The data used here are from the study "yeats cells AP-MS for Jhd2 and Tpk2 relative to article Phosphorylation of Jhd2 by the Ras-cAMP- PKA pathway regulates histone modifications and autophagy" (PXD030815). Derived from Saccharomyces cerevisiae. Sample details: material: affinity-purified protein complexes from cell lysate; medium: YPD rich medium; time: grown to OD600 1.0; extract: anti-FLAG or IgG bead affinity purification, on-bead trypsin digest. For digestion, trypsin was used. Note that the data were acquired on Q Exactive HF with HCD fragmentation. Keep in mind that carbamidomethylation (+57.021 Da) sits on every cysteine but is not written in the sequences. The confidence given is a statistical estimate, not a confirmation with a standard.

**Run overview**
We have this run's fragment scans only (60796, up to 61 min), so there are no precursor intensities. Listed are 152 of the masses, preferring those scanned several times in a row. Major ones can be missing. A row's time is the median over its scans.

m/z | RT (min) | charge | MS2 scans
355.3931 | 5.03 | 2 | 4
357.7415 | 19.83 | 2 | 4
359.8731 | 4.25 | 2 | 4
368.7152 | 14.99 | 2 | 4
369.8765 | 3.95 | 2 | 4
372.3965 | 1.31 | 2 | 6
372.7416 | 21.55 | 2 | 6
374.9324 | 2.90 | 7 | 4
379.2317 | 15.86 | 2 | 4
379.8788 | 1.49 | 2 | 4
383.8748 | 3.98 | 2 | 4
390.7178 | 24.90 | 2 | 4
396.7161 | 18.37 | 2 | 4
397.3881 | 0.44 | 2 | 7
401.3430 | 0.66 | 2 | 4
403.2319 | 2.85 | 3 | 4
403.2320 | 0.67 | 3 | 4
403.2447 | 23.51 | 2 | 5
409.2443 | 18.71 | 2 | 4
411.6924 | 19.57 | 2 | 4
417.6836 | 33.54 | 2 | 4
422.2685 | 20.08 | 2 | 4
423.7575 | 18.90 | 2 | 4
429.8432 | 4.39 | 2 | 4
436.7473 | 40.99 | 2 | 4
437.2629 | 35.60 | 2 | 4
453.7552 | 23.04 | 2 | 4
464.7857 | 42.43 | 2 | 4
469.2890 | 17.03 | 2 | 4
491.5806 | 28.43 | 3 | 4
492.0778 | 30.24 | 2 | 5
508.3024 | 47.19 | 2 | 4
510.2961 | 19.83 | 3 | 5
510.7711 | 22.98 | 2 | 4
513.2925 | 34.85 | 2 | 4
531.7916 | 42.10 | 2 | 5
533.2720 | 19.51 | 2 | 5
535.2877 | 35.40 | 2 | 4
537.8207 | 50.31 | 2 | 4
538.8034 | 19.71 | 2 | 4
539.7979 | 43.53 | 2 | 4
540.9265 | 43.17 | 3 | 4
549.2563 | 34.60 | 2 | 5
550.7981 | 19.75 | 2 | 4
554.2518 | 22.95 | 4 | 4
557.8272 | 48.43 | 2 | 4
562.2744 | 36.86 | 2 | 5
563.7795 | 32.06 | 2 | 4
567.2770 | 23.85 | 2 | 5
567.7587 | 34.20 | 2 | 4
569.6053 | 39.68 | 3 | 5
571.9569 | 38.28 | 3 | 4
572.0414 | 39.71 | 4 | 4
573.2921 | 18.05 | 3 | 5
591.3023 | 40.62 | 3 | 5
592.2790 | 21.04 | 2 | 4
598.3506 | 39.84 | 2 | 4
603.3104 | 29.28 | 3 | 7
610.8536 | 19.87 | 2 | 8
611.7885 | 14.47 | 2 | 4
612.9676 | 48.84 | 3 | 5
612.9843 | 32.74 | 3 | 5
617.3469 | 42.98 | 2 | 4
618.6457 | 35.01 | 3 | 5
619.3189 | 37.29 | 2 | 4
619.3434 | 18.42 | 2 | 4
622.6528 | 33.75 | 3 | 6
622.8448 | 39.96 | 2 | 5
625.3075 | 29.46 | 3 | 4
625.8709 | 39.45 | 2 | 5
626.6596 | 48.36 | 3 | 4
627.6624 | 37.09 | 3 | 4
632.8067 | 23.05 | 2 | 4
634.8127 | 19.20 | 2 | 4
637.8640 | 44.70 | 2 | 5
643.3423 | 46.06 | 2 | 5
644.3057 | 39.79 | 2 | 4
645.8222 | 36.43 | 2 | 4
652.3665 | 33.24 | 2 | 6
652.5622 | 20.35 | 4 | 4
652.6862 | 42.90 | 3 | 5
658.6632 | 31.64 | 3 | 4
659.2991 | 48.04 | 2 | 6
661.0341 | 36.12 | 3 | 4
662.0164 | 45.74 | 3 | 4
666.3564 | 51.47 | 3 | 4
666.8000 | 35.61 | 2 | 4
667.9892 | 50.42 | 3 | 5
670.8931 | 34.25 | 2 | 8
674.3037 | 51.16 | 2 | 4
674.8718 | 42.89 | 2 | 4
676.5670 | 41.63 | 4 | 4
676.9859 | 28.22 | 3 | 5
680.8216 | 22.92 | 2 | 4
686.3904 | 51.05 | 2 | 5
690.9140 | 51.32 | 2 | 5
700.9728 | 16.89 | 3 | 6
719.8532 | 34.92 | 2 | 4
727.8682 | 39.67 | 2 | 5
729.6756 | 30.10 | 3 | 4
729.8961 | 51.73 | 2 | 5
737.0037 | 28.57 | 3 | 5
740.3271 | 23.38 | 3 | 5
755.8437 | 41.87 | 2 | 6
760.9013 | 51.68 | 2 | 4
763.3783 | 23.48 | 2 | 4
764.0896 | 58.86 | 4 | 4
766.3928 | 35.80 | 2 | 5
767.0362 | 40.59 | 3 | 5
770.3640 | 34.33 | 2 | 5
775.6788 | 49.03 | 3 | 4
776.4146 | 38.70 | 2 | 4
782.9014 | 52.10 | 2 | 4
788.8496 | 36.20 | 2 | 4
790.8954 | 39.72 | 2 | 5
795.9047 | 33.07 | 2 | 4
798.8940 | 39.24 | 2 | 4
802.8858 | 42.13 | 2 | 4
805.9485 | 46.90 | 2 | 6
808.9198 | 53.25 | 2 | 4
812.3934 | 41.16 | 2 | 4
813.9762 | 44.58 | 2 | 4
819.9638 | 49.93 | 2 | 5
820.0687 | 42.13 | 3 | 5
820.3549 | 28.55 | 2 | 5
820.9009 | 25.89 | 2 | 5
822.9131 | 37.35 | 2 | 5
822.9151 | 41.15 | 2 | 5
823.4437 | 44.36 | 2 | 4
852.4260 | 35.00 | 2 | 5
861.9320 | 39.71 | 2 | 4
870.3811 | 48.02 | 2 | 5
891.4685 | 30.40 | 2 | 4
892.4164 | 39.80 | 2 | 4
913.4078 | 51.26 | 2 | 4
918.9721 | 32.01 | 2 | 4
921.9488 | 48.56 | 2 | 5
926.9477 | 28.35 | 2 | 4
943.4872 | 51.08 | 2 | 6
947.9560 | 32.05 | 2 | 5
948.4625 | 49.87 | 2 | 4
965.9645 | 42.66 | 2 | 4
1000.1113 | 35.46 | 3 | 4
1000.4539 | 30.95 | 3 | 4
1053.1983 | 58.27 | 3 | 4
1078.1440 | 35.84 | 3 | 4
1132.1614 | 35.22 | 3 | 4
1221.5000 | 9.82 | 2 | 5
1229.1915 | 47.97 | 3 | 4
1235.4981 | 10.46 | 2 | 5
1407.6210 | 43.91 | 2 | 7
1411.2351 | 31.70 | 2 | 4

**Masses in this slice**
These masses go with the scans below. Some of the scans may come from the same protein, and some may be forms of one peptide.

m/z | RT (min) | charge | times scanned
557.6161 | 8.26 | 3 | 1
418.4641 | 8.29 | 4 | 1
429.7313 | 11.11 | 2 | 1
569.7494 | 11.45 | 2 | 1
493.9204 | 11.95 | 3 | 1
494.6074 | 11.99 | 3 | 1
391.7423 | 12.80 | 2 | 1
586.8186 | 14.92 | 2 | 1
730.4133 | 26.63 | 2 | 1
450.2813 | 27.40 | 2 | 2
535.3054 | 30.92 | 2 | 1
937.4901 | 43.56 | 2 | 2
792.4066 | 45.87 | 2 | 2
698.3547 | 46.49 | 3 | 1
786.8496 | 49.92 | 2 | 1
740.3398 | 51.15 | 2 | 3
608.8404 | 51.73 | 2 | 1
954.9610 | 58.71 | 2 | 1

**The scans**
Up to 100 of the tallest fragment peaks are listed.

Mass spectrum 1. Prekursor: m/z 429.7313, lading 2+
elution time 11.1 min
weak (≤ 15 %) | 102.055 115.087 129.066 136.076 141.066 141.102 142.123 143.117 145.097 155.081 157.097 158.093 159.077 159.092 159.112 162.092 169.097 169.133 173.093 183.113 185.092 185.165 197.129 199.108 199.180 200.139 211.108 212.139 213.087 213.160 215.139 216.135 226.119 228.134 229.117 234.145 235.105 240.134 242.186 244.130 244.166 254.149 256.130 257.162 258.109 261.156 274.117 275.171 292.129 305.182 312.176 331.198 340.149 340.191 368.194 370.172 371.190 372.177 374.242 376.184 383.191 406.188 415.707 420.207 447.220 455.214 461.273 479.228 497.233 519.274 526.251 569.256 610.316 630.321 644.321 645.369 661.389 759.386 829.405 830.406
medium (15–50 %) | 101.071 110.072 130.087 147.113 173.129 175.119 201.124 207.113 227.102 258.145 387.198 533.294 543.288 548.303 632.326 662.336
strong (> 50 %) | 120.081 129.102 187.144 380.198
Possible peptides:
1. VPELDASK | 99%
From: Acetyl-CoA acetyltransferase (ERG10, P41338)
What each peak is: 102.06 imm. E, 129.10 y1-H2O, 130.09 y1-NH3, 147.11 y1, 169.13 a2, 197.13 b2, 216.14 y2-H2O, 234.15 y2, 258.15 y5-H2O^2, 305.18 y3, 371.19 y7-H2O^2, 380.20 y7^2, 420.21 y4, 455.21 int PELD, 526.25 int PELDA, 533.29 y5, 644.32 y6-H2O, 662.34 y6, 759.39 y7

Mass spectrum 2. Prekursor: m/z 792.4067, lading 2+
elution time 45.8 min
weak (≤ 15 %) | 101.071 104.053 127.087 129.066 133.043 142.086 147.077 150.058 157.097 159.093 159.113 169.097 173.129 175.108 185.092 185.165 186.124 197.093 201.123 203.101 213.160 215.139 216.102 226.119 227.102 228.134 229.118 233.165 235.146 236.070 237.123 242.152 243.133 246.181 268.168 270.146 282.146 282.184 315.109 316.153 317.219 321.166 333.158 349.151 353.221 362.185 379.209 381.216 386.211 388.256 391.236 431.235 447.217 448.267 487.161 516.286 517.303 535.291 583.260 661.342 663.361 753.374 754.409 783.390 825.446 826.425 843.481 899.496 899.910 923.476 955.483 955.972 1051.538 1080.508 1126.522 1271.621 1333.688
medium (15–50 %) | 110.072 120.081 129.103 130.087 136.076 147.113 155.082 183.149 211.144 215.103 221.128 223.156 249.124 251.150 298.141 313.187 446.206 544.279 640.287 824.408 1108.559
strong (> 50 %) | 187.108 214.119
Possible peptides:
1. VNVYGGAVALGHPLGC | 99%
From: Acetyl-CoA acetyltransferase (ERG10, P41338)
What each peak is: 110.07 imm. H, 133.04 imm. C(cam), 136.08 imm. Y, 186.12 a2, 197.09 b2-NH3, 214.12 b2, 228.13 int GAV, 236.07 y2, 242.15 int AVA, 268.17 int PLG, 313.19 b3, 349.15 y3, 379.21 int ALGH, 446.21 y4, 583.26 y5, 640.29 y6, 753.37 y7, 824.41 y8, 923.48 y9, 1051.54 y11, 1108.56 y12, 1271.62 y13

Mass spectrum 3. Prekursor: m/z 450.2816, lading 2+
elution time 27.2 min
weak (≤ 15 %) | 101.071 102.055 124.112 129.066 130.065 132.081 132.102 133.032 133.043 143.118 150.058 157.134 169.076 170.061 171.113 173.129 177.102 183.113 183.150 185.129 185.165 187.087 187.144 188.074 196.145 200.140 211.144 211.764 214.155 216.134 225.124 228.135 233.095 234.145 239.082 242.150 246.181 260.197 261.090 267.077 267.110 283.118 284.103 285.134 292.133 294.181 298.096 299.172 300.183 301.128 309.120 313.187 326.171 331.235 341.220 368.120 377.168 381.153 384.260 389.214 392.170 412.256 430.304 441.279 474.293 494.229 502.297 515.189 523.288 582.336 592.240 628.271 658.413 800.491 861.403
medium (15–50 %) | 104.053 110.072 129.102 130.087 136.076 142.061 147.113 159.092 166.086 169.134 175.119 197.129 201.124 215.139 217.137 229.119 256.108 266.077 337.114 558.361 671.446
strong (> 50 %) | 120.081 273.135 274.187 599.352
Possible peptides:
1. VELGAVALK | 90%
From: Acetyl-CoA acetyltransferase (ERG10, P41338)
What each peak is: 102.06 imm. E, 129.10 y1-H2O, 130.09 y1-NH3, 147.11 y1, 201.12 a2, 229.12 b2, 260.20 y2, 331.24 y3, 430.30 y4, 441.28 precursor-H2O^2, 558.36 y6, 671.45 y7, 800.49 y8

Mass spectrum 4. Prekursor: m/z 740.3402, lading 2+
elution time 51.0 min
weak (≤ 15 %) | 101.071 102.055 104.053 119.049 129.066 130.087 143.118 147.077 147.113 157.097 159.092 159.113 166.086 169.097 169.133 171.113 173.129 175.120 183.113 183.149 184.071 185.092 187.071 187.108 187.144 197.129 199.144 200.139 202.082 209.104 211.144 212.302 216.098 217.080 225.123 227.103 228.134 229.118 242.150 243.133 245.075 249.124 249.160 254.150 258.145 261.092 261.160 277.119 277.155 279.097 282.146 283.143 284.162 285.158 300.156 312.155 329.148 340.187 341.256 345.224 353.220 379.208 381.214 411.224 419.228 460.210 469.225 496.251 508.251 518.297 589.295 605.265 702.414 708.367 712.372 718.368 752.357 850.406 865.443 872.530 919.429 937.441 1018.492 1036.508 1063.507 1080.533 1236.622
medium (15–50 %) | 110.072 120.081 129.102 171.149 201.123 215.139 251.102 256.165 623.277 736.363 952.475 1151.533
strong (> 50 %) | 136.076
Possible peptides:
1. HAGIEDINSVDYF | 99%
From: Acetyl-CoA acetyltransferase (ERG10, P41338)
What each peak is: 102.06 imm. E, 110.07 imm. H, 120.08 imm. F, 136.08 imm. Y, 166.09 y1, 209.10 b2, 242.15 int AGI, 282.15 int GIE-H2O, 300.16 int GIE, 329.15 y2, 379.21 b4, 460.21 b9-H2O^2, 469.23 b9^2, 508.25 b5, 605.27 b6-H2O, 623.28 b6, 708.37 a7, 736.36 b7, 850.41 b8, 919.43 b9-H2O, 937.44 b9, 1018.49 b10-H2O, 1036.51 b10, 1151.53 b11

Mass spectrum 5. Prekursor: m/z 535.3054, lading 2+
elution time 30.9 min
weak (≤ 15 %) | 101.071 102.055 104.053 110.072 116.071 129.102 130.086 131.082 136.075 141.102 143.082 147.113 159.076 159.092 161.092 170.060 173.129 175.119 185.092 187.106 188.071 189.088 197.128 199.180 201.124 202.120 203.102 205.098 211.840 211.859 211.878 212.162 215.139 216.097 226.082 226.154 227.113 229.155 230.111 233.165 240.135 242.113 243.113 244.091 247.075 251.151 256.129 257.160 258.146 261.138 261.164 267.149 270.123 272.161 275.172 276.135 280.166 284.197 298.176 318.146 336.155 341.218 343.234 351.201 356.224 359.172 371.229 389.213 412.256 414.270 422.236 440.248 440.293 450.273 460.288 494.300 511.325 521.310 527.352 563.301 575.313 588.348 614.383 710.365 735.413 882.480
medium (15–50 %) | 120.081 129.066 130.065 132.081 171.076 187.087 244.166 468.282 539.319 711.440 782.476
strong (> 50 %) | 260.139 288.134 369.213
Possible peptides:
1. TWAPSLAVPK | 99%
From: Acetyl-CoA acetyltransferase (ERG10, P41338)
What each peak is: 129.10 y1-H2O, 130.09 y1-NH3, 147.11 y1, 159.09 imm. W, 226.15 y2-H2O, 244.17 y2, 256.13 int APS, 260.14 a2, 270.12 b2-H2O, 272.16 int SLA, 280.17 int PSL-H2O, 284.20 int LAV, 288.13 b2, 298.18 int PSL, 343.23 y3, 356.22 y7^2, 359.17 b3, 369.21 int APSL, 371.23 int SLAV, 414.27 y4, 468.28 int PSLAV, 527.35 y5, 614.38 y6, 711.44 y7, 782.48 y8

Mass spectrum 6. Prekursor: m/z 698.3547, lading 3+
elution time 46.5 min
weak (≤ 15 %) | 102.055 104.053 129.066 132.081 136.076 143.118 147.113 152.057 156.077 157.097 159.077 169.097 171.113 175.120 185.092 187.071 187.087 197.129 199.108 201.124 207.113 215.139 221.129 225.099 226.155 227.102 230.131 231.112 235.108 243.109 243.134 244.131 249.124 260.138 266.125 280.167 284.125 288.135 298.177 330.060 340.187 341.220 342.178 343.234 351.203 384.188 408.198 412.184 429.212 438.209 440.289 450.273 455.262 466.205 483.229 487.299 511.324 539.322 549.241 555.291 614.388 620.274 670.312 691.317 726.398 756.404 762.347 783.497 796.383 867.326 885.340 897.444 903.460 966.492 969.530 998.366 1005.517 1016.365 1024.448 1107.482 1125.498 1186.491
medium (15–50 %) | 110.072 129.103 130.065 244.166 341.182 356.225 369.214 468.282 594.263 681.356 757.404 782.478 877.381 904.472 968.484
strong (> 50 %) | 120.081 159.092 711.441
Relative to scan 5, the neutral mass is about 1023.45 Da heavier. The peaks in common include scan 5's y1, y2, y3, y6, y7, y7^2 and y8.
Possible peptides:
1. GEAAHQPADFTWAPSLAVPK | 99%
From: Acetyl-CoA acetyltransferase (ERG10, P41338)
What each peak is: 102.06 imm. E, 110.07 imm. H, 120.08 imm. F, 129.10 y1-H2O, 147.11 y1, 159.08 a2, 159.09 imm. W, 187.07 b2, 226.16 y2-H2O, 244.17 y2, 280.17 int PSL-H2O, 284.13 int PAD, 298.18 int PSL, 343.23 y3, 356.23 y7^2, 369.21 int APSL, 408.20 int AAHQ, 412.18 int QPAD, 438.21 a5, 466.21 b5, 468.28 int PSLAV, 594.26 b6, 614.39 y6, 691.32 b7, 711.44 y7, 762.35 b8, 782.48 y8, 877.38 b9, 1024.45 b10, 1107.48 b11-H2O, 1125.50 b11

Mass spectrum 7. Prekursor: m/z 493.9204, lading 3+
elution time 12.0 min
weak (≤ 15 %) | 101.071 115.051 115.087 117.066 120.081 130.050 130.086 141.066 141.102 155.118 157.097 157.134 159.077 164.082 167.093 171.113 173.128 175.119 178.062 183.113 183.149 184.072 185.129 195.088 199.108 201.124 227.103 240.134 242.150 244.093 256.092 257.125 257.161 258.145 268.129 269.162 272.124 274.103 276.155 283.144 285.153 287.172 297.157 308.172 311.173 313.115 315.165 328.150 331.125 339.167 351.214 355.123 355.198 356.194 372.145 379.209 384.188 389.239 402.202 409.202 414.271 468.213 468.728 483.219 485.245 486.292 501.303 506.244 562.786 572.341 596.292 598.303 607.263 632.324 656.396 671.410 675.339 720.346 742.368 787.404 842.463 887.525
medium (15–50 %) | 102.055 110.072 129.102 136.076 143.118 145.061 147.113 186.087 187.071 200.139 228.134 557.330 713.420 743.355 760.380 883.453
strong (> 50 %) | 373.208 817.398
Possible peptides:
1. GGAVALGHPLGCSGAR | 99%
From: Acetyl-CoA acetyltransferase (ERG10, P41338)
What each peak is: 110.07 imm. H, 115.05 b2, 175.12 y1, 186.09 b3, 257.16 a4, 285.15 b4, 356.19 b5, 409.20 y8^2, 468.73 y9-H2O^2, 506.24 y10^2, 562.79 y11^2, 598.30 y12^2, 607.26 y6, 720.35 y7, 817.40 y8

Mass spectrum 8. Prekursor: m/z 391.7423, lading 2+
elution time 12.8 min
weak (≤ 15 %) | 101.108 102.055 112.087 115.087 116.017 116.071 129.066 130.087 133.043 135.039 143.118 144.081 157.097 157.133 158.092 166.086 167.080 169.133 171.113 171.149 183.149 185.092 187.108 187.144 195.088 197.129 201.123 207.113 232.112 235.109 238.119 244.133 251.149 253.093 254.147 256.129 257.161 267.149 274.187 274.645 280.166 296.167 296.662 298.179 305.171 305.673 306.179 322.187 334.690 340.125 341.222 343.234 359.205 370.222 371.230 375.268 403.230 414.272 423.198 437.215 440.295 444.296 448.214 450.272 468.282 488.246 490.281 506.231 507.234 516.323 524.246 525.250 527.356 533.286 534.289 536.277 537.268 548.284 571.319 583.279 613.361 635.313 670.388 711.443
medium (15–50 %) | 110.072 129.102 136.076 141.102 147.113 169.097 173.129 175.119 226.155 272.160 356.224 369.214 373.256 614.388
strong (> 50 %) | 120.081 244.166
Relative to scan 5, the neutral mass is about 287.13 Da lighter. The peaks in common include scan 5's y1, y2, y3, y4, y5, y6, y7 and y7^2.
Possible peptides:
1. APSLAVPK | 99%
From: Acetyl-CoA acetyltransferase (ERG10, P41338)
What each peak is: 101.11 imm. K, 129.10 y1-H2O, 130.09 y1-NH3, 141.10 a2, 147.11 y1, 169.10 b2, 226.16 y2-H2O, 238.12 b3-H2O, 244.17 y2, 256.13 b3, 272.16 int SLA, 343.23 y3, 356.22 y7^2, 369.21 b4, 371.23 int SLAV, 414.27 y4, 468.28 int PSLAV, 527.36 y5, 614.39 y6, 711.44 y7

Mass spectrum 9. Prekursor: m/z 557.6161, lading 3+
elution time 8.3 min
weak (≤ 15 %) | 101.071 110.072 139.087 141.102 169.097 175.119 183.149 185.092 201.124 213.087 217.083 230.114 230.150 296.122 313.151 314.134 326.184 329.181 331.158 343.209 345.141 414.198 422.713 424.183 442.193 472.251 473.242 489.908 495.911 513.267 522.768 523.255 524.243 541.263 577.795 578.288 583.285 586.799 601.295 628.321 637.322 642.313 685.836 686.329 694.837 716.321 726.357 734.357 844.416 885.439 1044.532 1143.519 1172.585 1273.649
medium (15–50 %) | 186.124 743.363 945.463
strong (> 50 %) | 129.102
Possible peptides:
1. GKPDTQVTKDEEPAR | 99%
From: Acetyl-CoA acetyltransferase (ERG10, P41338)
What each peak is: 101.07 imm. Q, 169.10 b2-NH3, 175.12 y1, 185.09 int PD-CO, 186.12 b2, 201.12 int VT, 213.09 int PD, 217.08 int DT, 230.11 int TQ, 230.15 int TK, 296.12 int PDT-H2O, 314.13 int PDT, 326.18 y3-NH3, 329.18 int TQV, 343.21 y3, 345.14 int DTQ, 414.20 y7-NH3^2, 422.71 y7^2, 442.19 int PDTQ, 472.25 y4, 495.91 y13^3, 522.77 y9^2, 541.26 int PDTQV, 577.80 y10-H2O^2, 578.29 y10-NH3^2, 583.29 y5-H2O, 586.80 y10^2, 601.30 y5, 628.32 y11-H2O^2, 637.32 y11^2, 642.31 int PDTQVT, 685.84 y12-H2O^2, 686.33 y12-NH3^2, 694.84 y12^2, 716.32 y6, 734.36 y13-H2O^2, 743.36 y13^2, 844.42 y7, 945.46 y8, 1044.53 y9, 1172.59 y10, 1273.65 y11

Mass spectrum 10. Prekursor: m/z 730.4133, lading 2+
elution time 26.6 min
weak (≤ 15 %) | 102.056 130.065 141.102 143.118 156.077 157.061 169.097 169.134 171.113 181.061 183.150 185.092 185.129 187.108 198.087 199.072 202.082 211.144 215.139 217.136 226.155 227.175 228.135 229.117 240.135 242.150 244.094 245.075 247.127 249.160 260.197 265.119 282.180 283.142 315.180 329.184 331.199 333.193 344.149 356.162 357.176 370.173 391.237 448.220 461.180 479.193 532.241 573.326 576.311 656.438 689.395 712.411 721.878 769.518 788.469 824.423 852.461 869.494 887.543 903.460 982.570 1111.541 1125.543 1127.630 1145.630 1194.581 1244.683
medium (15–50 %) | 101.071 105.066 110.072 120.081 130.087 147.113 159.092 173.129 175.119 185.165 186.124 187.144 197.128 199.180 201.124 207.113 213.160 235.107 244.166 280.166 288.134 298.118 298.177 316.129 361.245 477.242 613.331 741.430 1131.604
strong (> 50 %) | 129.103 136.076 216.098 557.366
Possible peptides:
1. GKFDNEIVPVTIK | 99%
From: Acetyl-CoA acetyltransferase (ERG10, P41338)
What each peak is: 102.06 imm. E, 120.08 imm. F, 129.10 y1-H2O, 130.09 y1-NH3, 147.11 y1, 169.10 b2-NH3, 186.12 b2, 260.20 y2, 315.18 b3-H2O, 333.19 b3, 361.25 y3, 448.22 b4, 557.37 y5, 656.44 y6, 769.52 y7, 903.46 b8, 1127.63 y10

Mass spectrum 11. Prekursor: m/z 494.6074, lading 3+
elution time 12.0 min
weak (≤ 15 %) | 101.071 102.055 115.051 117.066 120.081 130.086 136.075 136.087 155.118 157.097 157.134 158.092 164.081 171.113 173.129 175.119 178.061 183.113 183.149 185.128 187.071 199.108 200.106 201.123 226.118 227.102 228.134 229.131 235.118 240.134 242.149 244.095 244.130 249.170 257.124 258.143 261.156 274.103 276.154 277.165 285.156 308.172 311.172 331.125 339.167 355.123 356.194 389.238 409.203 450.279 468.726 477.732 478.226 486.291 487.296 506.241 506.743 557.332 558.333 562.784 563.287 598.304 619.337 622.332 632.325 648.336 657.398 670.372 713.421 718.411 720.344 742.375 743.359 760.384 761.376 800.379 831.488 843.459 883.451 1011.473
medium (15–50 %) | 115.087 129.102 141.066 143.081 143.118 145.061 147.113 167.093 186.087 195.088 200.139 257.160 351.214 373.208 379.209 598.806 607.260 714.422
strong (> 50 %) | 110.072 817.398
Possible peptides:
1. AAGLSNHIVASTVNK | 85%
2. something else | 15%
From: Acetyl-CoA acetyltransferase (ERG10, P41338)
What each peak is: 110.07 imm. H, 115.09 a2, 129.10 y1-H2O, 130.09 y1-NH3, 143.08 b2, 147.11 y1, 200.11 b3, 244.13 y2-NH3, 261.16 y2, 619.34 y6, 670.37 y13^2, 718.41 y7, 831.49 y8

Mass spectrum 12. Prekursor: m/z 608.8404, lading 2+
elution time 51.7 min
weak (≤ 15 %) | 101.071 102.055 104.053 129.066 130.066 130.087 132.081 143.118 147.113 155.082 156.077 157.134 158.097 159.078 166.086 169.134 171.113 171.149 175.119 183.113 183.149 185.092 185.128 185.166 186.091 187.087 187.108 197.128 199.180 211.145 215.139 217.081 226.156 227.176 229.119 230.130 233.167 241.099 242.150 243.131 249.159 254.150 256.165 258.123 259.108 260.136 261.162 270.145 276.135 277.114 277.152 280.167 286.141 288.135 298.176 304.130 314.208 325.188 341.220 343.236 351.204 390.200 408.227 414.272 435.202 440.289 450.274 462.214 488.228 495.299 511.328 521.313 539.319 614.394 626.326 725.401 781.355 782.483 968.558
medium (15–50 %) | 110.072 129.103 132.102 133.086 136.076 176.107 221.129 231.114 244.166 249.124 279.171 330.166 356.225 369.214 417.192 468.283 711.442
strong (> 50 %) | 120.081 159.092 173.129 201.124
Compared with scan 5, the neutral mass is about 147.07 Da heavier. The peaks in common include that scan's y1, y2, y3, y4, y6, y7, y7^2 and y8. Moved by the same mass: scan 5's b2 to 435.20 (b3 here).
Possible peptides:
1. FTWAPSLAVPK | 99%
From: Acetyl-CoA acetyltransferase (ERG10, P41338)
What each peak is: 120.08 imm. F, 129.10 y1-H2O, 130.09 y1-NH3, 147.11 y1, 159.09 imm. W, 221.13 a2, 226.16 y2-H2O, 231.11 b2-H2O, 244.17 y2, 249.12 b2, 280.17 int PSL-H2O, 298.18 int PSL, 343.24 y3, 356.23 y7^2, 369.21 int APSL, 414.27 y4, 417.19 b3-H2O, 435.20 b3, 468.28 int PSLAV, 488.23 b4-H2O, 614.39 y6, 711.44 y7, 782.48 y8, 968.56 y9

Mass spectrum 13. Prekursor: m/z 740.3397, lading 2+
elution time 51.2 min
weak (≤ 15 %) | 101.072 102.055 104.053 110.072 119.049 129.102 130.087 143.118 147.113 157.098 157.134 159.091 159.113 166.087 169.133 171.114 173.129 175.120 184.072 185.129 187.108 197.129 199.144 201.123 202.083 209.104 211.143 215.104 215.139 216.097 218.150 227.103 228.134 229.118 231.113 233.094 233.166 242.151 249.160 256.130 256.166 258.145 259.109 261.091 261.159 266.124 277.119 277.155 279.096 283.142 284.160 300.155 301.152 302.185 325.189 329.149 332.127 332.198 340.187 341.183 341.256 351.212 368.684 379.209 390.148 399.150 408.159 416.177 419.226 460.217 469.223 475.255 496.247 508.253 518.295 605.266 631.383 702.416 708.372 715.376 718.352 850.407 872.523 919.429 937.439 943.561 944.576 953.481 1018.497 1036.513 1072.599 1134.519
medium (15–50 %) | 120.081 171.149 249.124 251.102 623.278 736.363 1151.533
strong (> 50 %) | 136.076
Same precursor as scan 4 and at about the same time. The peaks in common include that scan's b7, b8, b9, b9^2, b10, b11, y1 and y2.
Possible peptides:
1. HAGIEDINSVDYF | 99%
From: Acetyl-CoA acetyltransferase (ERG10, P41338)
What each peak is: 102.06 imm. E, 110.07 imm. H, 120.08 imm. F, 136.08 imm. Y, 143.12 int GI-CO, 159.11 int SV-CO, 166.09 y1, 171.11 int GI, 184.07 int NS-H2O, 187.11 int SV, 201.12 int DI-CO, 202.08 int NS, 209.10 b2, 215.10 int VD, 228.13 int IN, 229.12 int DI, 242.15 int AGI, 251.10 int DY-CO, 266.12 b3, 279.10 int DY, 283.14 int NSV-H2O, 300.16 int GIE, 301.15 int NSV, 329.15 y2, 351.21 a4, 368.68 b7^2, 379.21 b4, 416.18 int NSVD, 460.22 b9-H2O^2, 469.22 b9^2, 508.25 b5, 605.27 b6-H2O, 623.28 b6, 708.37 a7, 718.35 b7-H2O, 736.36 b7, 850.41 b8, 919.43 b9-H2O, 937.44 b9, 1018.50 b10-H2O, 1036.51 b10, 1151.53 b11

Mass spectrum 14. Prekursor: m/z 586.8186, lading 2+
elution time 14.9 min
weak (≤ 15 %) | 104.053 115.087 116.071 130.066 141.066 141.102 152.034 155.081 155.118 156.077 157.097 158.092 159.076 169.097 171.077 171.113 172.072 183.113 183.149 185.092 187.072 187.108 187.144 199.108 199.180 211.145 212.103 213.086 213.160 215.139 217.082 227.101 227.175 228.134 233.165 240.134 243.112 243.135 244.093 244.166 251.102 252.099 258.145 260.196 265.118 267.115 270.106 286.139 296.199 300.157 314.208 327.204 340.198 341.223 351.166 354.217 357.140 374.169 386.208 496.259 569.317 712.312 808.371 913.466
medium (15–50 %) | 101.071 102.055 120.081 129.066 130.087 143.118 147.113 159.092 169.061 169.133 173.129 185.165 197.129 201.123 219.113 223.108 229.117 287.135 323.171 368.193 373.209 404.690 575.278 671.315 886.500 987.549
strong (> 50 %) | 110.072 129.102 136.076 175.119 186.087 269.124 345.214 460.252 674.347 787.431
Possible peptides:
1. GQTVLVDGVER | 99%
From: Acetyl-CoA acetyltransferase (ERG10, P41338)
What each peak is: 101.07 imm. Q, 102.06 imm. E, 158.09 a2, 169.06 b2-NH3, 175.12 y1, 186.09 b2, 269.12 b3-H2O, 270.11 b3-NH3, 286.14 int GVE, 287.14 b3, 296.20 int TVL-H2O, 314.21 int TVL, 368.19 b4-H2O, 386.21 b4, 460.25 y4, 575.28 y5, 674.35 y6, 787.43 y7, 886.50 y8, 987.55 y9

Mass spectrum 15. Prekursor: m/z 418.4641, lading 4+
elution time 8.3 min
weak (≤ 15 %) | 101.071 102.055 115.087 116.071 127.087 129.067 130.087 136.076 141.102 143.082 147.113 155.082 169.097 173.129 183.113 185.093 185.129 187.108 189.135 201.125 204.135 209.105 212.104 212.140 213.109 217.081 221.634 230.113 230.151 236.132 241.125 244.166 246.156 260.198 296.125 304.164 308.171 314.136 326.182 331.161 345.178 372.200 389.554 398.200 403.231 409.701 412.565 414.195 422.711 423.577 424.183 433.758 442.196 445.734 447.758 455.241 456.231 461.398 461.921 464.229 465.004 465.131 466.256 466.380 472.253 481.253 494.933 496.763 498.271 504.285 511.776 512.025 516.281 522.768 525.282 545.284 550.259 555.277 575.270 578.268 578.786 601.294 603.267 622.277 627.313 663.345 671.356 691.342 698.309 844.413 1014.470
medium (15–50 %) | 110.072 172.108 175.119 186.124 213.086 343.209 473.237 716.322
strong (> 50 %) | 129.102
The same neutral mass as scan 9, in a different charge state and at about the same time. Recurring here: scan 9's y1, y3, y4, y5, y6, y7, y7^2 and y9^2.
Possible peptides:
1. GKPDTQVTKDEEPAR | 99%
From: Acetyl-CoA acetyltransferase (ERG10, P41338)
What each peak is: 101.07 imm. Q, 102.06 imm. E, 169.10 b2-NH3, 172.11 y3^2, 175.12 y1, 186.12 b2, 241.13 b5-H2O^2, 246.16 y2, 296.13 int PDT-H2O, 314.14 int PDT, 326.18 y3-NH3, 343.21 y3, 345.18 int TKD, 398.20 b4, 414.20 y7-NH3^2, 422.71 y7^2, 442.20 int PDTQ, 464.23 y8-H2O^2, 472.25 y4, 473.24 y8^2, 522.77 y9^2, 601.29 y5, 627.31 b6, 698.31 y6-H2O, 716.32 y6, 844.41 y7

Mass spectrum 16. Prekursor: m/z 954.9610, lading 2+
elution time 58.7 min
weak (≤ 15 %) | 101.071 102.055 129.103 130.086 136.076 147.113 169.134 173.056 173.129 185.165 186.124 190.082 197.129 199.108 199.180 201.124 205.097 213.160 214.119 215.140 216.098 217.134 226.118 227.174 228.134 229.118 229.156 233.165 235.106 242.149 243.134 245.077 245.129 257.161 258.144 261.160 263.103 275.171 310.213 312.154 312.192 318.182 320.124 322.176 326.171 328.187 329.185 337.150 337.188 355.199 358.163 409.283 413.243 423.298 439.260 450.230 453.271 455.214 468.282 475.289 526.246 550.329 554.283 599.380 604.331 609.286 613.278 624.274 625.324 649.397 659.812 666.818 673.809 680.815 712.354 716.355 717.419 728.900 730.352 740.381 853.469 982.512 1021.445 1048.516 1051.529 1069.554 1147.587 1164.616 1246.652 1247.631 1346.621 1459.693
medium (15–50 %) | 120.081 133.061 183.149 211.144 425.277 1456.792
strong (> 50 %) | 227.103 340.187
Possible peptides:
1. VPELDASKDFDEIIFGN | 99%
From: Acetyl-CoA acetyltransferase (ERG10, P41338)
What each peak is: 102.06 imm. E, 120.08 imm. F, 133.06 y1, 169.13 a2, 173.06 y2-NH3, 190.08 y2, 197.13 b2, 320.12 y3-NH3, 326.17 b3, 337.15 y3, 439.26 b4, 450.23 y4, 554.28 b5, 609.29 b11^2, 625.32 b6, 673.81 b12^2, 712.35 b7, 730.35 b13^2, 1346.62 b12, 1459.69 b13

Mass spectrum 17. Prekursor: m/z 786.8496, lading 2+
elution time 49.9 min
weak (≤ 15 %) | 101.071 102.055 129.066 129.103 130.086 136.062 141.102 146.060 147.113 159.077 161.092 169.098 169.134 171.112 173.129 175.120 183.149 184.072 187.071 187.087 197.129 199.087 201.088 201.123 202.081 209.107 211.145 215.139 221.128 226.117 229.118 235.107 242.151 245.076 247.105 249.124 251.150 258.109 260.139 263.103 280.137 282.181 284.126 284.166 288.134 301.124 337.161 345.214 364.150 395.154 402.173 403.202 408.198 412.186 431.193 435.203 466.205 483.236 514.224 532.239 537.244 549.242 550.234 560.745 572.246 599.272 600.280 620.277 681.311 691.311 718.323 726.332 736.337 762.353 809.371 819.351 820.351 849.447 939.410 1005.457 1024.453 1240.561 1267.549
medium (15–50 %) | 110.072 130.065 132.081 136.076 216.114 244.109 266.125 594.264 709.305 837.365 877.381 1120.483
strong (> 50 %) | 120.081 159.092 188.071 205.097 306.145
Possible peptides:
1. GWGEAAHQPADFTW | 99%
From: Acetyl-CoA acetyltransferase (ERG10, P41338)
What each peak is: 101.07 imm. Q, 102.06 imm. E, 110.07 imm. H, 120.08 imm. F, 141.10 int PA-CO, 159.08 int GE-CO, 159.09 imm. W, 169.10 int PA, 187.07 int GE, 187.09 y1-H2O, 201.09 int EA, 205.10 y1, 216.11 a2, 221.13 int FT-CO, 226.12 int QP, 235.11 int DF-CO, 244.11 b2, 249.12 int FT, 258.11 int GEA, 263.10 int DF, 266.13 int HQ, 284.13 int PAD, 288.13 y2-H2O, 306.15 y2, 337.16 int AHQ, 364.15 int DFT, 408.20 int AAHQ, 412.19 int QPAD, 431.19 int PADF, 435.20 y3-H2O, 532.24 int PADFT, 550.23 y4-H2O, 560.75 b11^2, 572.25 b6, 681.31 a7, 709.31 b7, 718.32 y6-H2O, 736.34 y6, 809.37 a8, 819.35 b8-H2O, 837.37 b8, 1005.46 b10, 1120.48 b11, 1267.55 b12

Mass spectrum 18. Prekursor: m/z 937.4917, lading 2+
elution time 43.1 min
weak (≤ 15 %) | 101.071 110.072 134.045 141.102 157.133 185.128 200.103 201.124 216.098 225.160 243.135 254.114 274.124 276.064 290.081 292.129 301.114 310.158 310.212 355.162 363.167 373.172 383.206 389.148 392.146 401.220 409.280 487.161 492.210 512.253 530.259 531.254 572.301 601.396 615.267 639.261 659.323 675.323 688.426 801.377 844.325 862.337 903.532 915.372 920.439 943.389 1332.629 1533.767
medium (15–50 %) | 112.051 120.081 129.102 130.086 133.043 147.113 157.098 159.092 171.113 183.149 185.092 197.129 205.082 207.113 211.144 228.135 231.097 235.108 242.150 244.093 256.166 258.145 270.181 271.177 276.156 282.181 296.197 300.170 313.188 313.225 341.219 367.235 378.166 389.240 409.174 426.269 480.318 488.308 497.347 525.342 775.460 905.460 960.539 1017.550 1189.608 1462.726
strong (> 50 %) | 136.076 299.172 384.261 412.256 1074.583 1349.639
Possible peptides:
1. IGVAAICN[+0.9840]GGGGASSIVIEK | 99%
From: Acetyl-CoA acetyltransferase (ERG10, P41338)
What each peak is: 129.10 y1-H2O, 130.09 y1-NH3, 133.04 imm. C(cam), 147.11 y1, 171.11 b2, 216.10 int GAS, 228.14 int GVA, 242.15 int VAA, 256.17 int AAI, 258.15 y2-H2O, 270.18 b3, 276.16 y2, 299.17 int GVAA, 313.23 a4, 341.22 b4, 384.26 a5, 389.15 int ICN[+0.9840], 389.24 y3, 412.26 b5, 488.31 y4, 497.35 a6, 525.34 b6, 601.40 y5, 675.32 y14^2, 688.43 y6, 775.46 y7, 960.54 y10, 1017.55 y11, 1074.58 y12, 1189.61 y13, 1349.64 y14, 1462.73 y15, 1533.77 y16

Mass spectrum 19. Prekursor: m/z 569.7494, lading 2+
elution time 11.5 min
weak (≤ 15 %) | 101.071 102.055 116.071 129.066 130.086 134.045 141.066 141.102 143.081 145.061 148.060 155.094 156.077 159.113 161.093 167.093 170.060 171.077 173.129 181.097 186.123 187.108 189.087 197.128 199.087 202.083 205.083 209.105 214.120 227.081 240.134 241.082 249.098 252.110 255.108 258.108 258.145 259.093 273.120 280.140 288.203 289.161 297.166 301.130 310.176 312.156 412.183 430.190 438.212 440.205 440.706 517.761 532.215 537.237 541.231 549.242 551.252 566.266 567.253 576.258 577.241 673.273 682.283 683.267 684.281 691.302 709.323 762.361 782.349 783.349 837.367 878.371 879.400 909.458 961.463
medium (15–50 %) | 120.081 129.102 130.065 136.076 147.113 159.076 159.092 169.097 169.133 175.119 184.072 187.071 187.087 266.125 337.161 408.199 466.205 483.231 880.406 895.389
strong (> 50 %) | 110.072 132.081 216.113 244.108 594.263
Possible peptides:
1. GWGEAAHQPAD | 99%
From: Acetyl-CoA acetyltransferase (ERG10, P41338)
What each peak is: 101.07 imm. Q, 102.06 imm. E, 110.07 imm. H, 134.05 y1, 159.09 imm. W, 187.07 y2-H2O, 205.08 y2, 216.11 a2, 244.11 b2, 258.11 int GEA, 280.14 int AAH, 301.13 b3, 337.16 int AHQ, 408.20 int AAHQ, 412.18 y4-H2O, 430.19 y4, 541.23 y10^2, 549.24 y5-H2O, 567.25 y5, 691.30 b7-H2O, 709.32 y7, 837.37 b8, 878.37 y9-NH3, 895.39 y9

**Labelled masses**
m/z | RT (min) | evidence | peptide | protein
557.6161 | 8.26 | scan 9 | GKPDTQVTKDEEPAR | ERG10
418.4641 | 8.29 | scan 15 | GKPDTQVTKDEEPAR | ERG10
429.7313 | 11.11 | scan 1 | VPELDASK | ERG10
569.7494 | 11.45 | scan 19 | GWGEAAHQPAD | ERG10
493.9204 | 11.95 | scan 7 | GGAVALGHPLGCSGAR | ERG10
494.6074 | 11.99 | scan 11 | AAGLSNHIVASTVNK | ERG10
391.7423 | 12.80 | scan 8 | APSLAVPK | ERG10
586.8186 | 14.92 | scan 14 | GQTVLVDGVER | ERG10
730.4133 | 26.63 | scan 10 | GKFDNEIVPVTIK | ERG10
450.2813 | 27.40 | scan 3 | VELGAVALK | ERG10
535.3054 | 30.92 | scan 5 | TWAPSLAVPK | ERG10
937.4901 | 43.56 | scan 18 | IGVAAICN[+0.9840]GGGGASSIVIEK | ERG10
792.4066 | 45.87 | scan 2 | VNVYGGAVALGHPLGC | ERG10
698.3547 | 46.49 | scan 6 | GEAAHQPADFTWAPSLAVPK | ERG10
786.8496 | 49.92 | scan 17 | GWGEAAHQPADFTW | ERG10
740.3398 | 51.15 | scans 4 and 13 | HAGIEDINSVDYF | ERG10
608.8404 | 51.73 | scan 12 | FTWAPSLAVPK | ERG10
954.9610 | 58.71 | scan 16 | VPELDASKDFDEIIFGN | ERG10

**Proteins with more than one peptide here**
- Scans 1, 2, 3, 4, 5, 6, 7, 8, 9, 10, 11, 12, 13, 14, 15, 16, 17, 18 and 19: 17 peptides of Acetyl-CoA acetyltransferase (ERG10, P41338). These scans cover residues 28-36, 42-58, 75-89, 138-148, 196-208, 212-226, 282-303, 307-319, 343-362 and 378-397 of its 398 residues.